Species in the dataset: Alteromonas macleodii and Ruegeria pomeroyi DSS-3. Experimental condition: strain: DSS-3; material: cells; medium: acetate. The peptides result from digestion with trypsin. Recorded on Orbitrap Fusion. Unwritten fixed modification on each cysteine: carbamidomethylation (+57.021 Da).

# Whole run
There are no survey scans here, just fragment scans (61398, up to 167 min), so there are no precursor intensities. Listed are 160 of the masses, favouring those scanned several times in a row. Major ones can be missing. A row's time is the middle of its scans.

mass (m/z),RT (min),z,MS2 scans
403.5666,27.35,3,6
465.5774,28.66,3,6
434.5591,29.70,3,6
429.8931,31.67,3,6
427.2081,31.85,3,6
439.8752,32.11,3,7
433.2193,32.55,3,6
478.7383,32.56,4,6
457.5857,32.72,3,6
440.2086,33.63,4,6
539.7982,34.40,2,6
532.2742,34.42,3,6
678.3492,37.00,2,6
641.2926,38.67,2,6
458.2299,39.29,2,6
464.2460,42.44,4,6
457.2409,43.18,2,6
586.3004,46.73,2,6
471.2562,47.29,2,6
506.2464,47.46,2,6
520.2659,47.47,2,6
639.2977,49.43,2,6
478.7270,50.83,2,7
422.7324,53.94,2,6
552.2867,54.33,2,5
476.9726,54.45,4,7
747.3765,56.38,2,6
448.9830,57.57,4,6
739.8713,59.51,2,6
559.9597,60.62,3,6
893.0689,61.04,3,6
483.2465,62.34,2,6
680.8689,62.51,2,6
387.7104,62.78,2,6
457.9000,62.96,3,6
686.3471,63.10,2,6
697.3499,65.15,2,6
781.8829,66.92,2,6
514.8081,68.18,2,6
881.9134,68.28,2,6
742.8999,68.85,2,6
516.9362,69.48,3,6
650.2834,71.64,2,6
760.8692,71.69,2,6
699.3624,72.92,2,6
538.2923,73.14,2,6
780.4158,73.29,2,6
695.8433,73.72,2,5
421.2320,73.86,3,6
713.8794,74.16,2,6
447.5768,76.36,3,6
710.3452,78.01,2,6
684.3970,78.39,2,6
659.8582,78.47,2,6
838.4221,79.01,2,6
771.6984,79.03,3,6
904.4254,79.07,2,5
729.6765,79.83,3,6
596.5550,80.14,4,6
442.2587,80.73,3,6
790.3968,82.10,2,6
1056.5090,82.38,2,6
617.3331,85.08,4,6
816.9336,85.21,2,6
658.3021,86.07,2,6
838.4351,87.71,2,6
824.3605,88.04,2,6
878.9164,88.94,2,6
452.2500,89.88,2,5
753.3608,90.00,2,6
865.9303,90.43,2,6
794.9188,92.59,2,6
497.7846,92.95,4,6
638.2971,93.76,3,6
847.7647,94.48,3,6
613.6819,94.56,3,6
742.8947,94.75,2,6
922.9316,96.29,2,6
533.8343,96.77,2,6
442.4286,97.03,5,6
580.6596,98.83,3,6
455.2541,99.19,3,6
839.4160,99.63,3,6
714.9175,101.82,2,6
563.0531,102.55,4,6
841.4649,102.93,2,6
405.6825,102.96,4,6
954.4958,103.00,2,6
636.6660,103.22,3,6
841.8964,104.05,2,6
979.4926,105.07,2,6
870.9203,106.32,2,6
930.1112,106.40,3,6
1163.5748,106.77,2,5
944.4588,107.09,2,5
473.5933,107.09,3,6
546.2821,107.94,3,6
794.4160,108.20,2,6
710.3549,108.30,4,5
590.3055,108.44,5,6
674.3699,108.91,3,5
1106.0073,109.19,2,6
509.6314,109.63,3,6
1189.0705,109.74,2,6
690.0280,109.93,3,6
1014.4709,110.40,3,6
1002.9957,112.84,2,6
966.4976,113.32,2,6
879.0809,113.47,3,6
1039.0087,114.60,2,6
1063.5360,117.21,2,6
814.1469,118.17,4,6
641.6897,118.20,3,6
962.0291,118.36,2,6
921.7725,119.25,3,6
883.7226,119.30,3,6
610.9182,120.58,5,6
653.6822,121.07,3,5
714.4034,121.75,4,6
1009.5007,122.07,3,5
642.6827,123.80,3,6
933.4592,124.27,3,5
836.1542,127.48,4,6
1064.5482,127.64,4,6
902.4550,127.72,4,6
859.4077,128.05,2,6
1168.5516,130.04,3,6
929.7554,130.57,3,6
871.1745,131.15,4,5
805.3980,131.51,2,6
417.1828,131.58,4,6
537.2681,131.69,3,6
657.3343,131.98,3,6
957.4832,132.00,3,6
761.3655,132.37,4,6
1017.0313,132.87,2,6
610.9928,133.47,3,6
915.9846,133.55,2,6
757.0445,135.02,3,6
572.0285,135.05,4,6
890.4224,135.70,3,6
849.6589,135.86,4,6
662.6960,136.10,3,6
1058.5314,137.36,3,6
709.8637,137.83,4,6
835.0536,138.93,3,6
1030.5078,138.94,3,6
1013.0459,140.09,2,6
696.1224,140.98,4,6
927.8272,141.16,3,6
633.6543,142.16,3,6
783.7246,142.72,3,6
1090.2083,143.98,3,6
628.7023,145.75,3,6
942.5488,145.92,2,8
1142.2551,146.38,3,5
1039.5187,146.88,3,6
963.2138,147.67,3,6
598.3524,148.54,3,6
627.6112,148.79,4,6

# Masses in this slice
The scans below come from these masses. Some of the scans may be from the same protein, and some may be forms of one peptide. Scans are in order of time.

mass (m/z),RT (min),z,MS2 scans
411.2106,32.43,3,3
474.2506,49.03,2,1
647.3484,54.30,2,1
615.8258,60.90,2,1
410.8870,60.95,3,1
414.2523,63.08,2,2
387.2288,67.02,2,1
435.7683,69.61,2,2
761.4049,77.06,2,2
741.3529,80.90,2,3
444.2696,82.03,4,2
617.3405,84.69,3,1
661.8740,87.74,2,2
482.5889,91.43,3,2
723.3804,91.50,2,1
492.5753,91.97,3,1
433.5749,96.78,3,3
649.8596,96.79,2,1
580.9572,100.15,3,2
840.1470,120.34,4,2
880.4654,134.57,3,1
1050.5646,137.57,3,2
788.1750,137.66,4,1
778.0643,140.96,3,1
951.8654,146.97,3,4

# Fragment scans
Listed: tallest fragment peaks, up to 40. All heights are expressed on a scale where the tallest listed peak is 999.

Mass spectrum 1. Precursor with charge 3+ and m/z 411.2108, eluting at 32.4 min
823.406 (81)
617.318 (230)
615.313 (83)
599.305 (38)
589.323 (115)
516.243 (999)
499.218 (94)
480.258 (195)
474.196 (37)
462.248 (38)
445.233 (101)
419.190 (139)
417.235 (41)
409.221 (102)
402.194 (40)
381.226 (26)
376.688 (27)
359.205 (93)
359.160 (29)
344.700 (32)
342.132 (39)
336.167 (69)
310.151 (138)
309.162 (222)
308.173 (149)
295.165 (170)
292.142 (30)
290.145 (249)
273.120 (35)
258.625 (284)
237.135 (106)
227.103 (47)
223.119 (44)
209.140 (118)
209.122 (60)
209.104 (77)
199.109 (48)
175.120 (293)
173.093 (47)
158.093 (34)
Peak assignments: 158.093 = y1-NH3+, 173.093 = b2+, 175.120 = y1+, 199.109 = internal-PE-CO, 209.104 = internal-AH, 209.140 = internal-HV-CO, 227.103 = internal-PE, 237.135 = internal-HV, 258.625 = y4++, 273.120 = y2-NH3+, 290.145 = y2+, 292.142 = b3-H2O+, 308.173 = internal-AHV, 309.162 = b6++, 310.151 = b3+, 342.132 = internal-PED, 376.688 = y6++, 381.226 = a4+, 409.221 = b4+, 419.190 = y3+, 445.233 = internal-HVAH, 462.248 = b5-H2O+, 480.258 = b5+, 499.218 = y4-NH3+, 516.243 = y4+, 589.323 = a6+, 599.305 = b6-H2O+, 615.313 = y5+, 617.318 = b6+, 823.406 = y7+
Sequences that fit:
  TAHVAHVPEDR, 0.99
Source protein: Sugar ABC transporter, ATP-binding protein (SPO0378, Q5LXG3)

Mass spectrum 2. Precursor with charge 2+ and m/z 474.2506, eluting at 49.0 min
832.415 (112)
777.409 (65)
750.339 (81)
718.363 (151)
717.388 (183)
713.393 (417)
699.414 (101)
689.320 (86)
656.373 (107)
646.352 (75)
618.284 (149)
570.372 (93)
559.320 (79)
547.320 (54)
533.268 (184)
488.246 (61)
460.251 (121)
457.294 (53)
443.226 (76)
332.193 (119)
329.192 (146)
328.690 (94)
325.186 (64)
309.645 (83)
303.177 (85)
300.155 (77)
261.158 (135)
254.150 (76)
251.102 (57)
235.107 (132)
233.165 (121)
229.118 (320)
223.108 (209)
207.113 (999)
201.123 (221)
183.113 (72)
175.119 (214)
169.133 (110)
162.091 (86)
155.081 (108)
Peak assignments: 155.081 = internal-GP, 207.113 = a2+, 235.107 = b2+, 254.150 = internal-GPV, 261.158 = y2+, 325.186 = internal-PVQ, 328.690 = y6++, 332.193 = y3+, 443.226 = y4-NH3+, 460.251 = y4+, 488.246 = b5+, 559.320 = y5+, 656.373 = y6+, 713.393 = y7+
Sequences that fit:
  SFGPVQANK, 0.99
Source protein: Sugar ABC transporter, ATP-binding protein (SPO0378, Q5LXG3)
Looks chimeric with: LDALTEQR/2 at m/z 473.25, with 175.119 = y1+, 229.118 = b2+, 300.155 = b3+, 303.177 = y2+, 533.268 = y4+, 646.352 = y5+, 717.388 = y6+, 832.415 = y7+

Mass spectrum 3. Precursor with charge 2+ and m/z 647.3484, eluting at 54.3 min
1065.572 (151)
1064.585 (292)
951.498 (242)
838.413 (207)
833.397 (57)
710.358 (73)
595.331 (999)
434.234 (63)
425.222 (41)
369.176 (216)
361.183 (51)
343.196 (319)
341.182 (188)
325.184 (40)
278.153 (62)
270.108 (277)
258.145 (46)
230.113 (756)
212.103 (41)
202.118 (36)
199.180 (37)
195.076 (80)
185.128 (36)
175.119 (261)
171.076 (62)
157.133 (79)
Peak assignments: 175.119 = y1+, 202.118 = a2+, 212.103 = b2-H2O+, 230.113 = b2+, 325.184 = b3-H2O+, 343.196 = b3+, 595.331 = y5+, 710.358 = y6+, 838.413 = y7+, 951.498 = y8+, 1064.585 = y9+
Sequences that fit:
  TQLLQDPHSVR, 0.99
Source protein: DNA-binding protein, putative (SPO1583, Q5LT31)

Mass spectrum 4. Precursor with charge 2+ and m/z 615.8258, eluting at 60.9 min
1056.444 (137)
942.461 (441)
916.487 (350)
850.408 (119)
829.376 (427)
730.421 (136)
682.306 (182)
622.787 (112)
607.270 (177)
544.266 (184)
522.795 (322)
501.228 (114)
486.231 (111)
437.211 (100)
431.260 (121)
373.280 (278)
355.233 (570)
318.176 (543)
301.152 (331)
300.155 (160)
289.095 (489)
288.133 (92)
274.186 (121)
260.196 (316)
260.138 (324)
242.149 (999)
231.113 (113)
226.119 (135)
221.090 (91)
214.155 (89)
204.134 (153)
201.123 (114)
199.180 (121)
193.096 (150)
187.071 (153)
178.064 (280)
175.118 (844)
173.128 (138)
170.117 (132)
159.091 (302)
Peak assignments: 159.091 = imm(W), 187.071 = b2+, 204.134 = y2+, 300.155 = internal-GEI, 301.152 = y3-NH3+, 318.176 = y3+, 431.260 = y4+, 486.231 = internal-GEIW, 501.228 = b5+, 522.795 = y9++, 730.421 = y6+, 916.487 = y8+
Sequences that fit:
  ADKGEIWINGK, 0.99
Source protein: Sugar ABC transporter, ATP-binding protein (SPO0378, Q5LXG3)

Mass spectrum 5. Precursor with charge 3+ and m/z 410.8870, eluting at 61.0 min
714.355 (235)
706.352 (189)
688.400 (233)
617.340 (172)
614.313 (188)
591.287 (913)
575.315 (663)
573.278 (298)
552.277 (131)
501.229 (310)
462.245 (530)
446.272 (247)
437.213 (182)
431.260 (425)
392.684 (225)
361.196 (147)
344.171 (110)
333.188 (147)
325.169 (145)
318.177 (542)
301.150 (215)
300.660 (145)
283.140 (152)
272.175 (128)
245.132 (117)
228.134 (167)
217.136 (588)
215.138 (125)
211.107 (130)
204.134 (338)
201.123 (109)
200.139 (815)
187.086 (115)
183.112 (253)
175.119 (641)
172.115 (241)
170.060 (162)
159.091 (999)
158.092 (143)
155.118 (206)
Same neutral mass as scan 4, at another charge and at about the same time. Recurring here: scan 4's b5+, y2+, y3+ and y4+.
Peak assignments: 159.091 = imm(W), 204.134 = y2+, 300.660 = y5-NH3++, 301.150 = y3-NH3+, 318.177 = y3+, 431.260 = y4+, 501.229 = b5+, 614.313 = b6+, 617.340 = y5+
Sequences that fit:
  ADKGEIWINGK, 0.99
Source protein: Sugar ABC transporter, ATP-binding protein (SPO0378, Q5LXG3)

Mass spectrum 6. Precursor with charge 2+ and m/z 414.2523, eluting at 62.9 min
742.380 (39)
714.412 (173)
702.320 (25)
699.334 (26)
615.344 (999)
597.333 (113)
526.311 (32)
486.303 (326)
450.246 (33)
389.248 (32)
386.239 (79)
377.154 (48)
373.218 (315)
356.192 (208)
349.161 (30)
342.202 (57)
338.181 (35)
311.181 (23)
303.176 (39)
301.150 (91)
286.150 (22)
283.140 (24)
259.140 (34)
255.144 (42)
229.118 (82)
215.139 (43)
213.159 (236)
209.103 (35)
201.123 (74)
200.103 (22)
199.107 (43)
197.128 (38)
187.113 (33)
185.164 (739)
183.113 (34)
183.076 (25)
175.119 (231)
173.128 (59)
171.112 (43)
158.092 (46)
Peak assignments: 158.092 = y1-NH3+, 171.112 = internal-PT-CO, 175.119 = y1+, 185.164 = a2+, 199.107 = internal-PT, 201.123 = internal-VE-CO, 213.159 = b2+, 229.118 = internal-VE, 259.140 = y2-NH3+, 342.202 = b3+, 356.192 = y3-NH3+, 373.218 = y3+, 486.303 = y4+, 597.333 = y5-H2O+, 615.344 = y5+, 714.412 = y6+
Sequences that fit:
  LVELPTR, 0.99
Source protein: DNA-binding protein, putative (SPO1583, Q5LT31)

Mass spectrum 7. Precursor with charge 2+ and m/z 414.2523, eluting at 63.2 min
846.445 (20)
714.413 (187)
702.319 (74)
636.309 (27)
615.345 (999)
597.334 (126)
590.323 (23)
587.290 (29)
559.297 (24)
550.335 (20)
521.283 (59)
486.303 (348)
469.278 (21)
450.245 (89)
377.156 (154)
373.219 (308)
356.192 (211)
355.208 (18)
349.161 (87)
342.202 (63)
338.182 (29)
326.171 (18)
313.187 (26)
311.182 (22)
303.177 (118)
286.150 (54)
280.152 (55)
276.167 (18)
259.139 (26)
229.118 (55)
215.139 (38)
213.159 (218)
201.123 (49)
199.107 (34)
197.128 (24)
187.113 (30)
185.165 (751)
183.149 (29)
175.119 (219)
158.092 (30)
The same precursor as scan 6 and at about the same time. Shared peaks include scan 6's b2+, b3+, y1+, y3+, y4+, y5+ and y6+.
Peak assignments: 158.092 = y1-NH3+, 175.119 = y1+, 185.165 = a2+, 199.107 = internal-PT, 201.123 = internal-VE-CO, 213.159 = b2+, 229.118 = internal-VE, 259.139 = y2-NH3+, 276.167 = y2+, 342.202 = b3+, 355.208 = y3-H2O+, 356.192 = y3-NH3+, 373.219 = y3+, 469.278 = y4-NH3+, 486.303 = y4+, 597.334 = y5-H2O+, 615.345 = y5+, 714.413 = y6+
Sequences that fit:
  LVELPTR, 0.99
Source protein: DNA-binding protein, putative (SPO1583, Q5LT31)

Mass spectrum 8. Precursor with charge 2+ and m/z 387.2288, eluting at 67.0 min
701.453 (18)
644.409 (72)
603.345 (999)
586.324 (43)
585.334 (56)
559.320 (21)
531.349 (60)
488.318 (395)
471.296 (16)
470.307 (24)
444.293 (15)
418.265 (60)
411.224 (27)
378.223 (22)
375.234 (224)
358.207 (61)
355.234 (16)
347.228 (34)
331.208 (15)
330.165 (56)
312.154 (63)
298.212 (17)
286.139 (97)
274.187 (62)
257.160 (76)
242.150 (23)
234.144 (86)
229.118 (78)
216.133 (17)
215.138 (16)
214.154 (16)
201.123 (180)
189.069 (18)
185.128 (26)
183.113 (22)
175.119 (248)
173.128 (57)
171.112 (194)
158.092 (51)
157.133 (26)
Peak assignments: 158.092 = y1-NH3+, 171.112 = b2+, 173.128 = internal-TV-CO, 175.119 = y1+, 183.113 = internal-TV-H2O, 201.123 = internal-TV, 215.138 = internal-LT, 229.118 = internal-ID, 257.160 = y2-NH3+, 274.187 = y2+, 286.139 = b3+, 312.154 = internal-DLT-H2O, 330.165 = internal-DLT, 358.207 = y3-NH3+, 375.234 = y3+, 378.223 = precursor-H2O++, 470.307 = y4-H2O+, 471.296 = y4-NH3+, 488.318 = y4+, 585.334 = y5-H2O+, 586.324 = y5-NH3+, 603.345 = y5+
Sequences that fit:
  GIDLTVR, 0.99
Source protein: Sugar ABC transporter, ATP-binding protein (SPO0378, Q5LXG3)

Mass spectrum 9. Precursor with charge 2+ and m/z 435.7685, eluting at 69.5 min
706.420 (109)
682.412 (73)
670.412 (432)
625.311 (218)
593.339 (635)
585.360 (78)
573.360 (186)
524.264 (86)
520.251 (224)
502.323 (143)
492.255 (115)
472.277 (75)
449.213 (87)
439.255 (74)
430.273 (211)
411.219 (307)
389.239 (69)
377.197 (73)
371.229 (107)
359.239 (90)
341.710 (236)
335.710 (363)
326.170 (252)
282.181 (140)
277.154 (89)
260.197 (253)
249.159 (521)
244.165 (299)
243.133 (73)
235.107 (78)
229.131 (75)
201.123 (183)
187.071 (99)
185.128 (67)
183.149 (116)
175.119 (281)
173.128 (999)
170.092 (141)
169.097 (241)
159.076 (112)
Peak assignments: 169.097 = internal-PA, 173.128 = a2+, 185.128 = internal-AI, 201.123 = b2+, 243.133 = internal-IE, 260.197 = y2+, 282.181 = internal-PAI, 335.710 = y6++, 371.229 = y3-H2O+, 389.239 = y3+, 502.323 = y4+, 573.360 = y5+, 670.412 = y6+
Sequences that fit:
  TVPAIELK, 0.99
Source protein: Sugar ABC transporter, ATP-binding protein (SPO0378, Q5LXG3)

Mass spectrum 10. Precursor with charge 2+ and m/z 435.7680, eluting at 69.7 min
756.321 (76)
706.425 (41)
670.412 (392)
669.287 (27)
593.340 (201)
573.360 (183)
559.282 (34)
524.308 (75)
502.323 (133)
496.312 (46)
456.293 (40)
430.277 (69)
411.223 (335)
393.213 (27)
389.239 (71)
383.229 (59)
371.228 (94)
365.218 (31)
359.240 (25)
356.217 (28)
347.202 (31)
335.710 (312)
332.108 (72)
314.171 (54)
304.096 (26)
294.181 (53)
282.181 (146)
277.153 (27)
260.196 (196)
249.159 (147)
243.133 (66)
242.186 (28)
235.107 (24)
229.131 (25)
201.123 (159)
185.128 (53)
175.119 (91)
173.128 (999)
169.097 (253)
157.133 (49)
The same precursor as scan 9 and at about the same time. The peaks in common include scan 9's b2+, y2+, y3+, y4+, y5+, y6+ and y6++.
Peak assignments: 157.133 = internal-AI-CO, 169.097 = internal-PA, 173.128 = a2+, 185.128 = internal-AI, 201.123 = b2+, 242.186 = y2-H2O+, 243.133 = internal-IE, 260.196 = y2+, 282.181 = internal-PAI, 314.171 = internal-AIE, 335.710 = y6++, 356.217 = internal-IEL, 371.228 = y3-H2O+, 389.239 = y3+, 411.223 = internal-PAIE, 502.323 = y4+, 524.308 = internal-PAIEL, 573.360 = y5+, 670.412 = y6+
Sequences that fit:
  TVPAIELK, 0.99
Source protein: Sugar ABC transporter, ATP-binding protein (SPO0378, Q5LXG3)

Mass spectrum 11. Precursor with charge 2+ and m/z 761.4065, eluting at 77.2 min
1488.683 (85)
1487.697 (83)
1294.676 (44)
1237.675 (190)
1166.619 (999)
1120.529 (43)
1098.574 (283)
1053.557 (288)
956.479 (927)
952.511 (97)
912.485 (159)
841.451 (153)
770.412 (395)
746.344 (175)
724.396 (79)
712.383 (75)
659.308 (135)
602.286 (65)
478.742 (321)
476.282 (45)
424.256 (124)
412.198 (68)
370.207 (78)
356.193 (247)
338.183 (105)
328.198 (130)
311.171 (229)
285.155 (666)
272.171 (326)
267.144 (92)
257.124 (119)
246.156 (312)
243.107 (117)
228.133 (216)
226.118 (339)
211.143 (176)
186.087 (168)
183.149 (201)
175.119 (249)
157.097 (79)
Peak assignments: 175.119 = y1+, 183.149 = internal-PL-CO, 211.143 = internal-PL, 226.118 = internal-GAP, 228.133 = b2+, 243.107 = internal-NGA, 246.156 = y2+, 267.144 = b3-H2O+, 285.155 = b3+, 328.198 = a4+, 338.183 = b4-H2O+, 356.193 = b4+, 478.742 = y10++, 602.286 = y6+, 659.308 = y7+, 746.344 = y8+, 956.479 = y10+, 1166.619 = y12+, 1294.676 = y14+
Sequences that fit:
  LNGAPLPLSGPGSDAR, 0.99
Source protein: Sugar ABC transporter, ATP-binding protein (SPO0378, Q5LXG3)

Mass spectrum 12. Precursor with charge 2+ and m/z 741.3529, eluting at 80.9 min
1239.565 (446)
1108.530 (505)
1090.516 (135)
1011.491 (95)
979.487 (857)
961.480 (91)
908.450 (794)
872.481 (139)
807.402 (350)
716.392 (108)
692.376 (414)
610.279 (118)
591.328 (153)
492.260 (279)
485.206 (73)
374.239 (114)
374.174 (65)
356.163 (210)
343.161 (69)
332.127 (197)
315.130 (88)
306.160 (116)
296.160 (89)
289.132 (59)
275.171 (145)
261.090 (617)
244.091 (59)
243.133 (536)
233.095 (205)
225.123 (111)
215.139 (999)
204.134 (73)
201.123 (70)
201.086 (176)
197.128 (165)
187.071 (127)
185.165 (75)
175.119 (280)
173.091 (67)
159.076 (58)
Peak assignments: 173.091 = internal-AT, 175.119 = y1+, 201.086 = internal-EA, 201.123 = internal-TV, 215.139 = a2+, 225.123 = b2-H2O+, 233.095 = internal-ME-CO, 243.133 = b2+, 261.090 = internal-ME, 289.132 = y2-NH3+, 306.160 = y2+, 332.127 = internal-MEA, 356.163 = b3-H2O+, 374.174 = b3+, 485.206 = b4-H2O+, 492.260 = y4+, 591.328 = y5+, 692.376 = y6+, 807.402 = y7+, 908.450 = y8+, 961.480 = y9-H2O+, 979.487 = y9+, 1090.516 = y10-H2O+, 1108.530 = y10+, 1239.565 = y11+
Sequences that fit:
  EIMEATDTVSVMR, 0.99
Source protein: Sugar ABC transporter, ATP-binding protein (SPO0378, Q5LXG3)

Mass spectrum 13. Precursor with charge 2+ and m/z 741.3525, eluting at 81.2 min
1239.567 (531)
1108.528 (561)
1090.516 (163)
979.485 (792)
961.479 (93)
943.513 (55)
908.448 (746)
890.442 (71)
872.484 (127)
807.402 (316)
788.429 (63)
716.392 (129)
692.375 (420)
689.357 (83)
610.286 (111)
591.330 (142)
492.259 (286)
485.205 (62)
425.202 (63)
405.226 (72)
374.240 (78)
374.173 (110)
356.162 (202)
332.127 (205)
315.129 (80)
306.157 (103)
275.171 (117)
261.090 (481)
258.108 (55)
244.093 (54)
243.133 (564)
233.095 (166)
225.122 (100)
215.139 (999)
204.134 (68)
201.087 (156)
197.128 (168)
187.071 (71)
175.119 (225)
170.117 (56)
Same precursor as scan 12 and at about the same time. Recurring here: scan 12's y4+, y5+, y6+, y7+, y8+, y9+, y10+ and y11+.
Peak assignments: 175.119 = y1+, 201.087 = internal-EA, 215.139 = a2+, 225.122 = b2-H2O+, 233.095 = internal-ME-CO, 243.133 = b2+, 261.090 = internal-ME, 306.157 = y2+, 332.127 = internal-MEA, 356.162 = b3-H2O+, 374.173 = b3+, 405.226 = y3+, 485.205 = b4-H2O+, 492.259 = y4+, 591.330 = y5+, 692.375 = y6+, 807.402 = y7+, 890.442 = y8-H2O+, 908.448 = y8+, 961.479 = y9-H2O+, 979.485 = y9+, 1090.516 = y10-H2O+, 1108.528 = y10+, 1239.567 = y11+
Sequences that fit:
  EIMEATDTVSVMR, 0.99
Source protein: Sugar ABC transporter, ATP-binding protein (SPO0378, Q5LXG3)

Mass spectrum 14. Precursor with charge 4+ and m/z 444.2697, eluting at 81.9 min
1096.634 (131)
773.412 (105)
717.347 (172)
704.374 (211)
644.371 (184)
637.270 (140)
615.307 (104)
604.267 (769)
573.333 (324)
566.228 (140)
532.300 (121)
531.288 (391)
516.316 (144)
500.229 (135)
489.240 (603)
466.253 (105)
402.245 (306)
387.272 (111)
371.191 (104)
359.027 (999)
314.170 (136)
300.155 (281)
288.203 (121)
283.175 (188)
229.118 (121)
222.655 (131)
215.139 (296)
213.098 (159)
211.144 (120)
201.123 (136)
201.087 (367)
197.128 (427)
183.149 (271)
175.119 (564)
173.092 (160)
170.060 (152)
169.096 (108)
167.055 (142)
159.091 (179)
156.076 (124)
Peak assignments: 175.119 = y1+, 197.128 = b2+, 283.175 = internal-KPG, 288.203 = y2+, 402.245 = y3+, 531.288 = y4+, 644.371 = y5+, 773.412 = y6+, 1096.634 = y9+
Sequences that fit:
  VPAKPGKPILEIENLR, 0.99
Source protein: Sugar ABC transporter, ATP-binding protein (SPO0378, Q5LXG3)

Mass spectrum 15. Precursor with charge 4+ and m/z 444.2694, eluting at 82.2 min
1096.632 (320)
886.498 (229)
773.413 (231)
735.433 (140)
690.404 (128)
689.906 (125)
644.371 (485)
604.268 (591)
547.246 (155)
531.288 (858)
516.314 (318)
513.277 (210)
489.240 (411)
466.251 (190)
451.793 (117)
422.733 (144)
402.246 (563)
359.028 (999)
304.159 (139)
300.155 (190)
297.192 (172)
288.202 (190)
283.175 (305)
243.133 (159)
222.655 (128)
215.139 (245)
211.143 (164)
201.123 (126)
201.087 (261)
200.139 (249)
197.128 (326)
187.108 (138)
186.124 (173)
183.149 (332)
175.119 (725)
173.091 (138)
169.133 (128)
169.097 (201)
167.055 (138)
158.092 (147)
The same precursor as scan 14 and at about the same time. Shared peaks include that scan's b2+, y1+, y2+, y3+, y4+, y5+, y6+ and y9+.
Peak assignments: 158.092 = y1-NH3+, 169.097 = internal-PA, 169.133 = a2+, 175.119 = y1+, 183.149 = internal-PI-CO, 186.124 = internal-GK, 197.128 = b2+, 200.139 = internal-AK, 211.143 = internal-PI, 215.139 = internal-LE-CO, 243.133 = internal-LE, 283.175 = internal-KPG, 288.202 = y2+, 297.192 = internal-PAK, 402.246 = y3+, 513.277 = y4-H2O+, 531.288 = y4+, 644.371 = y5+, 689.906 = y12++, 690.404 = y12++ 13C, 773.413 = y6+, 886.498 = y7+, 1096.632 = y9+
Sequences that fit:
  VPAKPGKPILEIENLR, 0.99
Source protein: Sugar ABC transporter, ATP-binding protein (SPO0378, Q5LXG3)

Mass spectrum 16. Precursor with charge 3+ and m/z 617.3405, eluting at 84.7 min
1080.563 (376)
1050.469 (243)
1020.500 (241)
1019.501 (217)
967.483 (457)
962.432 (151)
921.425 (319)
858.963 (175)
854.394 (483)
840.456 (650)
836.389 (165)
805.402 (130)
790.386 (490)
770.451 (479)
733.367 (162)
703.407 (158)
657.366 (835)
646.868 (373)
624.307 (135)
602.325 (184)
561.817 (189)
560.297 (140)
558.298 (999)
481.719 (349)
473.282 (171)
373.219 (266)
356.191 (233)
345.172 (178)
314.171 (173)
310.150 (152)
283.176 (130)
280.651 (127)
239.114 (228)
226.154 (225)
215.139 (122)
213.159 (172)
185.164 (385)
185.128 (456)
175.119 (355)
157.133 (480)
Peak assignments: 175.119 = y1+, 185.164 = internal-LV-CO, 213.159 = internal-LV, 215.139 = a2+, 356.191 = y3-NH3+, 373.219 = y3+, 558.298 = y5+, 624.307 = b5-H2O+, 646.868 = b11++, 657.366 = y6+, 770.451 = y7+, 836.389 = b7-H2O+, 854.394 = b7+, 967.483 = b8+, 1080.563 = b9+
Sequences that fit:
  EIERNPDLLLVGQPTR, 0.90
Source protein: Sugar ABC transporter, ATP-binding protein (SPO0378, Q5LXG3)
Looks chimeric with: THALHEASDVLGLGPKPTQELPR/4 at m/z 617.33, with 239.114 = b2+, 310.150 = b3+, 560.297 = b5+, 840.456 = y7+, 962.432 = b9+

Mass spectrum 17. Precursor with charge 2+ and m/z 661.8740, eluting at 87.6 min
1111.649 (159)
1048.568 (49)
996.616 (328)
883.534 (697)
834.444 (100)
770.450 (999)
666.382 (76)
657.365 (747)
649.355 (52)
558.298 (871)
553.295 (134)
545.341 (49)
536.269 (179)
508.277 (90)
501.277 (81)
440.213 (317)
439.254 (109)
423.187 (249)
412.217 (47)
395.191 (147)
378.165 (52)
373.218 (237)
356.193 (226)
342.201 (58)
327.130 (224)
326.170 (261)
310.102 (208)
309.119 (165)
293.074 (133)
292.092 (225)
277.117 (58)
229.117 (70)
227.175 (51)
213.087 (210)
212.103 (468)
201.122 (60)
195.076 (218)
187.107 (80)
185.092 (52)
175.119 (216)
Against scan 16, the neutral mass is about 527.27 Da lighter. The peaks in common include that scan's y1+, y3+, y5+, y6+ and y7+. Moved by the same mass: scan 16's b7+ to 327.130 (b3+ here), b8+ to 440.213 (b4+ here), b9+ to 553.295 (b5+ here).
Peak assignments: 175.119 = y1+, 185.092 = internal-PD-CO, 195.076 = b2-NH3+, 201.122 = internal-DL-CO, 212.103 = b2+, 213.087 = internal-PD, 227.175 = internal-LL, 229.117 = internal-DL, 309.119 = b3-H2O+, 310.102 = b3-NH3+, 326.170 = internal-PDL, 327.130 = b3+, 342.201 = internal-DLL, 356.193 = y3-NH3+, 373.218 = y3+, 412.217 = a4+, 423.187 = b4-NH3+, 439.254 = internal-PDLL, 440.213 = b4+, 501.277 = y4+, 536.269 = b5-NH3+, 553.295 = b5+, 558.298 = y5+, 649.355 = b6-NH3+, 657.365 = y6+, 666.382 = b6+, 770.450 = y7+, 883.534 = y8+, 996.616 = y9+, 1111.649 = y10+
Sequences that fit:
  NPDLLLVGQPTR, 0.99
Source protein: Sugar ABC transporter, ATP-binding protein (SPO0378, Q5LXG3)

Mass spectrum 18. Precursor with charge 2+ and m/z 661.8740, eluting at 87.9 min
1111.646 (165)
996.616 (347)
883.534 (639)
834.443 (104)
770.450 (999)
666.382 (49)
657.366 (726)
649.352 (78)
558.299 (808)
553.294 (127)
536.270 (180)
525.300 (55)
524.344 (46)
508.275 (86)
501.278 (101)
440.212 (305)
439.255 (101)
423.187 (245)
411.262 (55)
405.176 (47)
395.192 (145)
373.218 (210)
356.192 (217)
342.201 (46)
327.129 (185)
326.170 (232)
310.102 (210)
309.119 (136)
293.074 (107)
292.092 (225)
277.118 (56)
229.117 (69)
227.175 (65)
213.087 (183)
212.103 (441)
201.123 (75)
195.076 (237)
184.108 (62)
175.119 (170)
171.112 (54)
The same precursor as scan 17 and at about the same time. Shared peaks include scan 17's y3+, y4+, y5+, y6+, y7+, y8+, y9+ and y10+.
Peak assignments: 175.119 = y1+, 184.108 = a2+, 195.076 = b2-NH3+, 201.123 = internal-DL-CO, 212.103 = b2+, 213.087 = internal-PD, 227.175 = internal-LL, 229.117 = internal-DL, 309.119 = b3-H2O+, 310.102 = b3-NH3+, 326.170 = internal-PDL, 327.129 = b3+, 342.201 = internal-DLL, 356.192 = y3-NH3+, 373.218 = y3+, 423.187 = b4-NH3+, 439.255 = internal-PDLL, 440.212 = b4+, 501.278 = y4+, 525.300 = a5+, 536.270 = b5-NH3+, 553.294 = b5+, 558.299 = y5+, 649.352 = b6-NH3+, 657.366 = y6+, 666.382 = b6+, 770.450 = y7+, 883.534 = y8+, 996.616 = y9+, 1111.646 = y10+
Sequences that fit:
  NPDLLLVGQPTR, 0.99
Source protein: Sugar ABC transporter, ATP-binding protein (SPO0378, Q5LXG3)

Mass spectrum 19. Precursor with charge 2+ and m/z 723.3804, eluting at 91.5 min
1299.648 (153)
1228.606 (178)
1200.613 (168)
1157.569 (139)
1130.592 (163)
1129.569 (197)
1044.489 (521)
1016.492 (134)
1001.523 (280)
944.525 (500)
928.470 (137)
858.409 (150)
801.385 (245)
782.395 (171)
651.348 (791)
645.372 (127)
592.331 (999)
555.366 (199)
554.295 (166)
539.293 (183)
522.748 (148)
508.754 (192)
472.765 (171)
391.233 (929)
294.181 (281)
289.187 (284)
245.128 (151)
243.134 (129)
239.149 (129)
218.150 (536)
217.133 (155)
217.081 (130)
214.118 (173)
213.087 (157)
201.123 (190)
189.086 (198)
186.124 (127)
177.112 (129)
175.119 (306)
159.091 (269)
Peak assignments: 159.091 = imm(W), 201.123 = y2-NH3+, 218.150 = y2+, 289.187 = y3+, 522.748 = b9++, 592.331 = y11++, 645.372 = y6+, 801.385 = b7+, 858.409 = b8+, 1016.492 = a9+, 1044.489 = b9+, 1129.569 = a10+, 1157.569 = b10+, 1200.613 = a11+, 1228.606 = b11+, 1299.648 = b12+
Sequences that fit:
  FDVRPADGWLAAK, 0.99
Source protein: Sugar ABC transporter, ATP-binding protein (SPO0378, Q5LXG3)

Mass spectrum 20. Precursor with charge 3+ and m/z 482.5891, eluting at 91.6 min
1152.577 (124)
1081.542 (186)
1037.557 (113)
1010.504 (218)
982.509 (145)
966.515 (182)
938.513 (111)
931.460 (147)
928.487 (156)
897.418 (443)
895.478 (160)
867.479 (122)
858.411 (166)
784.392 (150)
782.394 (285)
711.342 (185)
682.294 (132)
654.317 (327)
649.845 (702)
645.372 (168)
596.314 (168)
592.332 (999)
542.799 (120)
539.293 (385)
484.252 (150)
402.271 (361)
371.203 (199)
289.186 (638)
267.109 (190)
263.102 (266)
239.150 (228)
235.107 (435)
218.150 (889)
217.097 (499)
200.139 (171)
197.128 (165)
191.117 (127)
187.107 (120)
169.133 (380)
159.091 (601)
The same neutral mass as scan 19, at another charge and at about the same time. The peaks in common include that scan's b8+, y2+, y3+, y6+ and y11++.
Peak assignments: 159.091 = imm(W), 200.139 = y2-H2O+, 218.150 = y2+, 235.107 = a2+, 263.102 = b2+, 289.186 = y3+, 371.203 = internal-DVR, 402.271 = y4+, 542.799 = y10++, 592.332 = y11++, 645.372 = y6+, 649.845 = y12++, 858.411 = b8+, 928.487 = y9+
Sequences that fit:
  FDVRPADGWLAAK, 0.99
Source protein: Sugar ABC transporter, ATP-binding protein (SPO0378, Q5LXG3)
Looks chimeric with: GGMEHLGLPVFNSVHEAK/4 at m/z 481.24, with 484.252 = y4+, 682.294 = b7+, 784.392 = y7+, 931.460 = y8+

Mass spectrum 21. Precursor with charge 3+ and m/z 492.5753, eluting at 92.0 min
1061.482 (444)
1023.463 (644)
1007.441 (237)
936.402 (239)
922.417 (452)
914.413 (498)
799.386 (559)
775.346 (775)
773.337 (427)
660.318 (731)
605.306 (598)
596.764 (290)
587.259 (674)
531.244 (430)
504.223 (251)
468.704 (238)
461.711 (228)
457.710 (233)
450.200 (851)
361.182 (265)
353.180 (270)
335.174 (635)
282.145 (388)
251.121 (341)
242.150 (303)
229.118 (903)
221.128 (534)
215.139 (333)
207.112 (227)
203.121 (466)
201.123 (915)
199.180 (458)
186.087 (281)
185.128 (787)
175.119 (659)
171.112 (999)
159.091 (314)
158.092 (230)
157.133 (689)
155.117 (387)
Peak assignments: 157.133 = a2+, 158.092 = y1-NH3+, 175.119 = y1+, 185.128 = b2+, 361.182 = y3+, 457.710 = y8++, 531.244 = y9++, 596.764 = y10++, 605.306 = y5+, 799.386 = y7+, 914.413 = y8+, 1061.482 = y9+
Sequences that fit:
  IAVMFDGHIMGER, 0.99
Source protein: Sugar ABC transporter, ATP-binding protein (SPO0378, Q5LXG3)
Looks chimeric with: VEIITFDGSFHGR/3 at m/z 493.25, with 229.118 = b2+, 660.318 = y6+, 775.346 = y7+, 922.417 = y8+, 1023.463 = y9+

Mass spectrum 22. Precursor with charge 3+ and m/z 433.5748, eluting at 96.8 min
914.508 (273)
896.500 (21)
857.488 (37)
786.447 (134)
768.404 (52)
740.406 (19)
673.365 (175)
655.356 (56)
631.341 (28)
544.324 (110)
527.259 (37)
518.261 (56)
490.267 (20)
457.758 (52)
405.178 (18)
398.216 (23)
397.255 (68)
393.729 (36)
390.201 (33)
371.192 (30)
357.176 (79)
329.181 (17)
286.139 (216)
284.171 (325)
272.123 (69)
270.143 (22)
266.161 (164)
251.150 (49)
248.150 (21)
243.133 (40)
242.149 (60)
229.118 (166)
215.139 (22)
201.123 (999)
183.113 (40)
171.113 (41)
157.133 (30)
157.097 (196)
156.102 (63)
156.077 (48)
Peak assignments: 157.097 = b2+, 242.149 = internal-IGA, 266.161 = y2-H2O+, 272.123 = b3+, 284.171 = y2+, 286.139 = internal-DIG, 357.176 = internal-DIGA, 371.192 = internal-GAIE, 390.201 = internal-IEF, 393.729 = y6++, 397.255 = y3+, 398.216 = internal-FIH, 457.758 = y8++, 527.259 = internal-EFIH, 544.324 = y4+, 655.356 = y5-H2O+, 673.365 = y5+, 786.447 = y6+, 857.488 = y7+, 896.500 = y8-H2O+, 914.508 = y8+
Sequences that fit:
  GVDIGAIEFIHK, 0.99
Source protein: Sugar ABC transporter, ATP-binding protein (SPO0378, Q5LXG3)

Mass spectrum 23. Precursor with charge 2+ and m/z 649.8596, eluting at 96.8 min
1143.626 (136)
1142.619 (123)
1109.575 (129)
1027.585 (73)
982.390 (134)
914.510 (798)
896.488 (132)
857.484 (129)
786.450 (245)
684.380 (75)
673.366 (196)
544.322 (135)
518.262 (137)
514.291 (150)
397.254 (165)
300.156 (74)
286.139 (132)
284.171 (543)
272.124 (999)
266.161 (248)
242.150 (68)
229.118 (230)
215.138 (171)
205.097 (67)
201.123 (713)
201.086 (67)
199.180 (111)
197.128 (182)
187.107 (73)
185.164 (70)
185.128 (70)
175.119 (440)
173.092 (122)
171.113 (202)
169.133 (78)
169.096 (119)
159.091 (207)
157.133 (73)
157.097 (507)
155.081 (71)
Same neutral mass as scan 22, in a different charge state and at about the same time. Recurring here: that scan's b3+, y2+, y3+, y4+, y5+, y6+, y7+ and y8+.
Peak assignments: 157.097 = b2+, 157.133 = internal-AI-CO, 171.113 = internal-IG, 185.128 = internal-AI, 201.123 = internal-DI-CO, 229.118 = internal-DI, 242.150 = internal-IGA, 266.161 = y2-H2O+, 272.124 = b3+, 284.171 = y2+, 286.139 = internal-DIG, 397.254 = y3+, 544.322 = y4+, 673.366 = y5+, 786.450 = y6+, 857.484 = y7+, 896.488 = y8-H2O+, 914.510 = y8+, 1027.585 = y9+, 1142.619 = y10+, 1143.626 = y10+ 13C
Sequences that fit:
  GVDIGAIEFIHK, 0.99
Source protein: Sugar ABC transporter, ATP-binding protein (SPO0378, Q5LXG3)

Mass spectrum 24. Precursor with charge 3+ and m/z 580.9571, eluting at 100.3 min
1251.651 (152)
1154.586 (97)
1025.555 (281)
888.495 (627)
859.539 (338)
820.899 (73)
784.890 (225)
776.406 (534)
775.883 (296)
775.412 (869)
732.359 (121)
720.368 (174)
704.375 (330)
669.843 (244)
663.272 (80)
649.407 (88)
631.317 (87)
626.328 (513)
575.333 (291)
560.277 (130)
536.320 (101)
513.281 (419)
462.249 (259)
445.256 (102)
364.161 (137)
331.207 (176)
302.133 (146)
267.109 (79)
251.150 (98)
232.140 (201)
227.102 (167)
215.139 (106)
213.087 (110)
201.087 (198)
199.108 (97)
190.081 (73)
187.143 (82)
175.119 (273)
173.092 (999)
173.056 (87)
Peak assignments: 173.092 = b2+, 175.119 = y1+, 199.108 = internal-PE-CO, 201.087 = internal-AE, 227.102 = internal-PE, 232.140 = y2+, 251.150 = internal-HL, 267.109 = internal-EH, 302.133 = b3+, 331.207 = y3+, 364.161 = internal-PEH, 462.249 = y4+, 513.281 = y9++, 575.333 = y5+, 626.328 = y11++, 669.843 = y12++, 704.375 = y6+, 720.368 = y13++, 775.412 = y7+, 775.883 = y14-H2O++, 784.890 = y14++, 888.495 = y8+, 1025.555 = y9+, 1251.651 = y11+
Sequences that fit:
  TAETSPEHLAELMVGR, 0.99
Source protein: Sugar ABC transporter, ATP-binding protein (SPO0378, Q5LXG3)

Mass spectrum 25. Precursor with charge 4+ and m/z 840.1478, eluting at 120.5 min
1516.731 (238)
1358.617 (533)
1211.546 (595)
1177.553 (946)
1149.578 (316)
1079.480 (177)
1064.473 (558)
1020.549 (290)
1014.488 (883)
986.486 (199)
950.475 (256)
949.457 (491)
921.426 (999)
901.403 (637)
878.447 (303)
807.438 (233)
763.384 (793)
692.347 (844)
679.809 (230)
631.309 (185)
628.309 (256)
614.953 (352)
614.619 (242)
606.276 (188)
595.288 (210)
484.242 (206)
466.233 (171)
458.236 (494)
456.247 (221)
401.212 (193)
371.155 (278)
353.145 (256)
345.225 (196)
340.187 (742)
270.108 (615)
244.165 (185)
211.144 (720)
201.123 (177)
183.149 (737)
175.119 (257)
Peak assignments: 175.119 = y1+, 183.149 = internal-PL-CO, 211.144 = internal-PL, 270.108 = internal-PGD, 340.187 = internal-PLE, 371.155 = internal-PGDT, 401.212 = y3+, 458.236 = y4+, 484.242 = internal-PGDTL, 595.288 = y5+, 606.276 = y11++, 614.619 = y17+++, 614.953 = y17+++ 13C, 628.309 = b5+, 631.309 = internal-PGDTLF, 679.809 = y12++, 692.347 = y6+, 763.384 = y7+, 901.403 = b8+, 921.426 = y17++, 949.457 = y9+, 1014.488 = b9+, 1064.473 = y10+, 1177.553 = b10+, 1211.546 = y11+, 1358.617 = y12+, 1516.731 = b13+
Sequences that fit:
  VDYLHGSEIYPLEPGDTLFFDADAPHGPER, 0.99
Source protein: DNA-binding protein, putative (SPO1583, Q5LT31)

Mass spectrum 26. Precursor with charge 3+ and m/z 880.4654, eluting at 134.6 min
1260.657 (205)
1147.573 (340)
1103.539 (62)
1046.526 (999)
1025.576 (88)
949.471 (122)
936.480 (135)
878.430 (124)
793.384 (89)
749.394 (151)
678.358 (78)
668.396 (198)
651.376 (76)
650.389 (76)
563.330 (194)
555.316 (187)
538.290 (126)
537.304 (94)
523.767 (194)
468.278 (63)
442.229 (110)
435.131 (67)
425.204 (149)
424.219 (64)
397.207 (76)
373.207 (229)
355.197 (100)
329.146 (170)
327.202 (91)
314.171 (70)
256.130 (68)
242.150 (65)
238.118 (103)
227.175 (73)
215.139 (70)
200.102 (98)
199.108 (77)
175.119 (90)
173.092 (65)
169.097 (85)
Peak assignments: 169.097 = internal-PA, 175.119 = y1+, 199.108 = internal-PT, 200.102 = b2+, 215.139 = internal-LT, 227.175 = internal-IL, 238.118 = internal-PTG-H2O, 242.150 = internal-QL, 256.130 = internal-PTG, 314.171 = internal-AEI, 329.146 = b3+, 355.197 = internal-PTGV, 424.219 = b4-H2O+, 425.204 = b4-NH3+, 442.229 = b4+, 523.767 = y9++, 537.304 = b5-H2O+, 538.290 = b5-NH3+, 555.316 = b5+, 563.330 = y4+, 650.389 = b6-H2O+, 651.376 = b6-NH3+, 668.396 = b6+, 678.358 = y5+, 749.394 = y6+, 878.430 = y7+, 949.471 = y8+, 1046.526 = y9+, 1147.573 = y10+, 1260.657 = y11+
Sequences that fit:
  QAEILILDEPTGVLTPAEADQLFR, 0.99
Source protein: Sugar ABC transporter, ATP-binding protein (SPO0378, Q5LXG3)

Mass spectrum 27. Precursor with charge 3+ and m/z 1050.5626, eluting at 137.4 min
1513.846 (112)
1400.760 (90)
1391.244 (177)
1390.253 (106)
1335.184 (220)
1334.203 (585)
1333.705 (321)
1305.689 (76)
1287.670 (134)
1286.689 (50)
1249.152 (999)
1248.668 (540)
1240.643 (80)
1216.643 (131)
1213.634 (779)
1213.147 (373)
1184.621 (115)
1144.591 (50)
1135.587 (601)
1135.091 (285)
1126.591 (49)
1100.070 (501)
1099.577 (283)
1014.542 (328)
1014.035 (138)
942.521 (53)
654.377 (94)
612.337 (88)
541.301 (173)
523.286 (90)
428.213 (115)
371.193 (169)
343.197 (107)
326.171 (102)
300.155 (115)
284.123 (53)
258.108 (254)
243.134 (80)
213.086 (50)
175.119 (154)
Peak assignments: 175.119 = y1+, 258.108 = b3+, 300.155 = internal-GEI, 343.197 = a4+, 371.193 = b4+, 523.286 = b6-H2O+, 541.301 = b6+, 654.377 = b7+, 1014.035 = y20++, 1014.542 = y20++ 13C, 1099.577 = y22++, 1100.070 = y22++ 13C, 1126.591 = y23-NH3++, 1135.091 = y23++, 1135.587 = y23++ 13C, 1184.621 = y24++, 1213.147 = y25++, 1248.668 = y26++, 1286.689 = b27-H2O++, 1333.705 = y28++, 1334.203 = y28++ 13C, 1390.253 = y29++
Sequences that fit:
  AGEILGIAGVAGNGQSELLEVLGGMRPGSGAIR, 0.90
Source protein: Sugar ABC transporter, ATP-binding protein (SPO0378, Q5LXG3)

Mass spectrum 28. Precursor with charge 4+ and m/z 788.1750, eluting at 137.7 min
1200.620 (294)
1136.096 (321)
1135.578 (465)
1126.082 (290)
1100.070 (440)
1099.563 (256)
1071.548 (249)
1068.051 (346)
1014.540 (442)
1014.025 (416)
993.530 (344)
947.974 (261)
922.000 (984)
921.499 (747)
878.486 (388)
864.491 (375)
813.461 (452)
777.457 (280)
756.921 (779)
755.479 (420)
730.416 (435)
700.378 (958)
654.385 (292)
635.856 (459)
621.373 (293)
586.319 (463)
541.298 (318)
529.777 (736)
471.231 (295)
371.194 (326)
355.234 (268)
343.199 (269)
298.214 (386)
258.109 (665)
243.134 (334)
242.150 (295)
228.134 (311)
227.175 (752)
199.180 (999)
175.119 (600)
Same neutral mass as scan 27, at another charge and at about the same time. The peaks in common include that scan's b3+, b4+, b6+, b7+, y1+, y20++ and y22++.
Peak assignments: 175.119 = y1+, 199.180 = internal-IL-CO, 227.175 = internal-IL, 228.134 = internal-AGV, 242.150 = internal-GIA, 243.134 = internal-EI, 258.109 = b3+, 343.199 = a4+, 355.234 = internal-LGIA, 371.194 = b4+, 529.777 = y11++, 541.298 = b6+, 586.319 = y12++, 635.856 = y13++, 654.385 = b7+, 700.378 = y14++, 756.921 = y15++, 813.461 = y8+, 921.499 = y18++, 922.000 = y18++ 13C, 1014.025 = y20++, 1099.563 = y22++, 1100.070 = y22++ 13C, 1126.082 = y23-H2O++
Sequences that fit:
  AGEILGIAGVAGNGQSELLEVLGGMRPGSGAIR, 0.90
Source protein: Sugar ABC transporter, ATP-binding protein (SPO0378, Q5LXG3)

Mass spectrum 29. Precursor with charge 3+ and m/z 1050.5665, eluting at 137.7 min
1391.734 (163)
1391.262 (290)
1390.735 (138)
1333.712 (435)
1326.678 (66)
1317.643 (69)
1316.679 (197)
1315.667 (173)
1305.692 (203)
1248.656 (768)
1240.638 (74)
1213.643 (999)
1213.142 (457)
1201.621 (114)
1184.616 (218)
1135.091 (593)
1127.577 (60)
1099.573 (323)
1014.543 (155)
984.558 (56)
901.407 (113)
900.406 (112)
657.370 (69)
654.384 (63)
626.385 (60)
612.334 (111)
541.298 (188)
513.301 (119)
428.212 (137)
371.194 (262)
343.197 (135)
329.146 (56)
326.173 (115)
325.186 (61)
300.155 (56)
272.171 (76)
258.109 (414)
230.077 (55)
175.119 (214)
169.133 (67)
The same neutral mass as scan 28, at another charge and at about the same time. Recurring here: scan 28's b3+, b4+, b6+, b7+, y1+ and y22++.
Peak assignments: 175.119 = y1+, 258.109 = b3+, 300.155 = internal-GEI, 343.197 = a4+, 371.194 = b4+, 513.301 = a6+, 541.298 = b6+, 626.385 = a7+, 654.384 = b7+, 657.370 = y7+, 1099.573 = y22++, 1135.091 = y23++, 1184.616 = y24++, 1213.142 = y25++, 1213.643 = y25++ 13C, 1248.656 = y26++, 1333.712 = y28++
Sequences that fit:
  AGEILGIAGVAGNGQSELLEVLGGMRPGSGAIR, 0.90
Source protein: Sugar ABC transporter, ATP-binding protein (SPO0378, Q5LXG3)

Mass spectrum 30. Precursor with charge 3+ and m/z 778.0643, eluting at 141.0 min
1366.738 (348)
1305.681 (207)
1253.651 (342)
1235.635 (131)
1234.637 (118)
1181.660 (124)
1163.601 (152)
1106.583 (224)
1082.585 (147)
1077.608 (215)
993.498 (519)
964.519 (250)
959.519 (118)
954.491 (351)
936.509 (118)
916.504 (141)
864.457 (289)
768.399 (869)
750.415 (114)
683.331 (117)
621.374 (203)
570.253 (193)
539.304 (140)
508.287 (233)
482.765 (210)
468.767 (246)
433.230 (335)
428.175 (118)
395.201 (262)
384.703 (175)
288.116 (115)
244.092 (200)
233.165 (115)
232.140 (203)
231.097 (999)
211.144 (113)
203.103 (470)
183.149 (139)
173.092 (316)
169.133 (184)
Peak assignments: 203.103 = a2+, 231.097 = b2+, 428.175 = internal-PDSQ, 570.253 = internal-PDSQAA, 993.498 = y8+, 1106.583 = y9+, 1163.601 = y10+, 1234.637 = y11+, 1235.635 = y11+ 13C, 1305.681 = y12+
Sequences that fit:
  TEIPDSQAAIAAGIGMVFQHFK isolated at M+1, 0.90
Source protein: Sugar ABC transporter, ATP-binding protein (SPO0378, Q5LXG3)

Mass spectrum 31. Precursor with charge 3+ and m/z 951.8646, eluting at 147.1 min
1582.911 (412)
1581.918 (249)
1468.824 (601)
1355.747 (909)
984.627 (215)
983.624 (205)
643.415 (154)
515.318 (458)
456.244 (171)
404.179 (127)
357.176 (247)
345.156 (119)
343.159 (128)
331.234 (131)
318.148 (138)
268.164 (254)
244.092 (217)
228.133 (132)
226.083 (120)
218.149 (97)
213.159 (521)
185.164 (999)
Peak assignments: 185.164 = a2+, 213.159 = b2+, 218.149 = y2+, 226.083 = internal-EN-H2O, 228.133 = internal-NI, 244.092 = internal-EN, 331.234 = y3+, 343.159 = internal-VEN, 357.176 = internal-LEN, 456.244 = b4+, 515.318 = y5+, 643.415 = y6+, 983.624 = y10+, 984.627 = y10+ 13C, 1355.747 = y14+, 1468.824 = y15+, 1581.918 = y16+, 1582.911 = y16+ 13C
Sequences that fit:
  LVENFTVLENIILGAEDGGLLKPSLAK, 0.90
Source protein: Sugar ABC transporter, ATP-binding protein (SPO0378, Q5LXG3)

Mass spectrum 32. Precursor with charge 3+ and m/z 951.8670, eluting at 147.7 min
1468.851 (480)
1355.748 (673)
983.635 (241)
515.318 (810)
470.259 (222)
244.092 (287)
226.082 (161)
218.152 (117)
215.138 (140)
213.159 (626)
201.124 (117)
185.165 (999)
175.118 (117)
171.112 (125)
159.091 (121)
Same precursor as scan 31. Recurring here: that scan's b2+, y2+, y5+, y10+, y14+ and y15+.
Peak assignments: 171.112 = internal-LG, 185.165 = a2+, 201.124 = y2-NH3+, 213.159 = b2+, 218.152 = y2+, 226.082 = internal-EN-H2O, 244.092 = internal-EN, 515.318 = y5+, 983.635 = y10+, 1355.748 = y14+, 1468.851 = y15+
Sequences that fit:
  LVENFTVLENIILGAEDGGLLKPSLAK, 0.60
  another sequence or form, 0.40
Source protein: Sugar ABC transporter, ATP-binding protein (SPO0378, Q5LXG3), if the peptide is right

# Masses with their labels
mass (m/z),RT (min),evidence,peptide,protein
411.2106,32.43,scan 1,TAHVAHVPEDR,"Sugar ABC transporter, ATP-binding protein (Q5LXG3)"
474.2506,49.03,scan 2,SFGPVQANK,"Sugar ABC transporter, ATP-binding protein (Q5LXG3)"
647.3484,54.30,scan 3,TQLLQDPHSVR,"DNA-binding protein, putative (Q5LT31)"
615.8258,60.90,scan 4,ADKGEIWINGK,"Sugar ABC transporter, ATP-binding protein (Q5LXG3)"
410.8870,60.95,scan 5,ADKGEIWINGK,"Sugar ABC transporter, ATP-binding protein (Q5LXG3)"
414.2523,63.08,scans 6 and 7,LVELPTR,"DNA-binding protein, putative (Q5LT31)"
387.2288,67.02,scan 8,GIDLTVR,"Sugar ABC transporter, ATP-binding protein (Q5LXG3)"
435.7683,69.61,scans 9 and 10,TVPAIELK,"Sugar ABC transporter, ATP-binding protein (Q5LXG3)"
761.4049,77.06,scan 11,LNGAPLPLSGPGSDAR,"Sugar ABC transporter, ATP-binding protein (Q5LXG3)"
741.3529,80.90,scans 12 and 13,EIMEATDTVSVMR,"Sugar ABC transporter, ATP-binding protein (Q5LXG3)"
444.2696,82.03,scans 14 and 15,VPAKPGKPILEIENLR,"Sugar ABC transporter, ATP-binding protein (Q5LXG3)"
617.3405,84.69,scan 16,EIERNPDLLLVGQPTR,"Sugar ABC transporter, ATP-binding protein (Q5LXG3)"
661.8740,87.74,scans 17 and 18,NPDLLLVGQPTR,"Sugar ABC transporter, ATP-binding protein (Q5LXG3)"
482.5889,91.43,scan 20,FDVRPADGWLAAK,"Sugar ABC transporter, ATP-binding protein (Q5LXG3)"
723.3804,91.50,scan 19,FDVRPADGWLAAK,"Sugar ABC transporter, ATP-binding protein (Q5LXG3)"
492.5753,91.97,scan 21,IAVMFDGHIMGER,"Sugar ABC transporter, ATP-binding protein (Q5LXG3)"
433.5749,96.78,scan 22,GVDIGAIEFIHK,"Sugar ABC transporter, ATP-binding protein (Q5LXG3)"
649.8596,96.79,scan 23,GVDIGAIEFIHK,"Sugar ABC transporter, ATP-binding protein (Q5LXG3)"
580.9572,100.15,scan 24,TAETSPEHLAELMVGR,"Sugar ABC transporter, ATP-binding protein (Q5LXG3)"
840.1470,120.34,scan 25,VDYLHGSEIYPLEPGDTLFFDADAPHGPER,"DNA-binding protein, putative (Q5LT31)"
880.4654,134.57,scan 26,QAEILILDEPTGVLTPAEADQLFR,"Sugar ABC transporter, ATP-binding protein (Q5LXG3)"
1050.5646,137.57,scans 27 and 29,AGEILGIAGVAGNGQSELLEVLGGMRPGSGAIR,"Sugar ABC transporter, ATP-binding protein (Q5LXG3)"
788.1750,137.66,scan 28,AGEILGIAGVAGNGQSELLEVLGGMRPGSGAIR,"Sugar ABC transporter, ATP-binding protein (Q5LXG3)"
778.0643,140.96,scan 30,TEIPDSQAAIAAGIGMVFQHFK isolated at M+1,"Sugar ABC transporter, ATP-binding protein (Q5LXG3)"
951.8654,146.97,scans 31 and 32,LVENFTVLENIILGAEDGGLLKPSLAK,"Sugar ABC transporter, ATP-binding protein (Q5LXG3)"

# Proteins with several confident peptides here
- Scans 1, 2, 4, 5, 8, 9, 10, 11, 12, 13, 14, 15, 16, 17, 18, 19, 20, 21, 22, 23, 24, 26, 27, 28, 29, 30 and 31: 18 peptides of Sugar ABC transporter, ATP-binding protein (SPO0378, Q5LXG3). These scans cover residues 2-9, 14-22, 57-67, 69-117, 159-182, 203-215, 225-240, 249-264, 276-331, 335-345, 392-404, 419-446 and 475-487 of its 509 residues. Scan 32 may belong here too.
- Scans 3, 6, 7 and 25: 3 peptides of DNA-binding protein, putative (SPO1583, Q5LT31). These scans cover residues 10-20 and 168-204 of its 217 residues.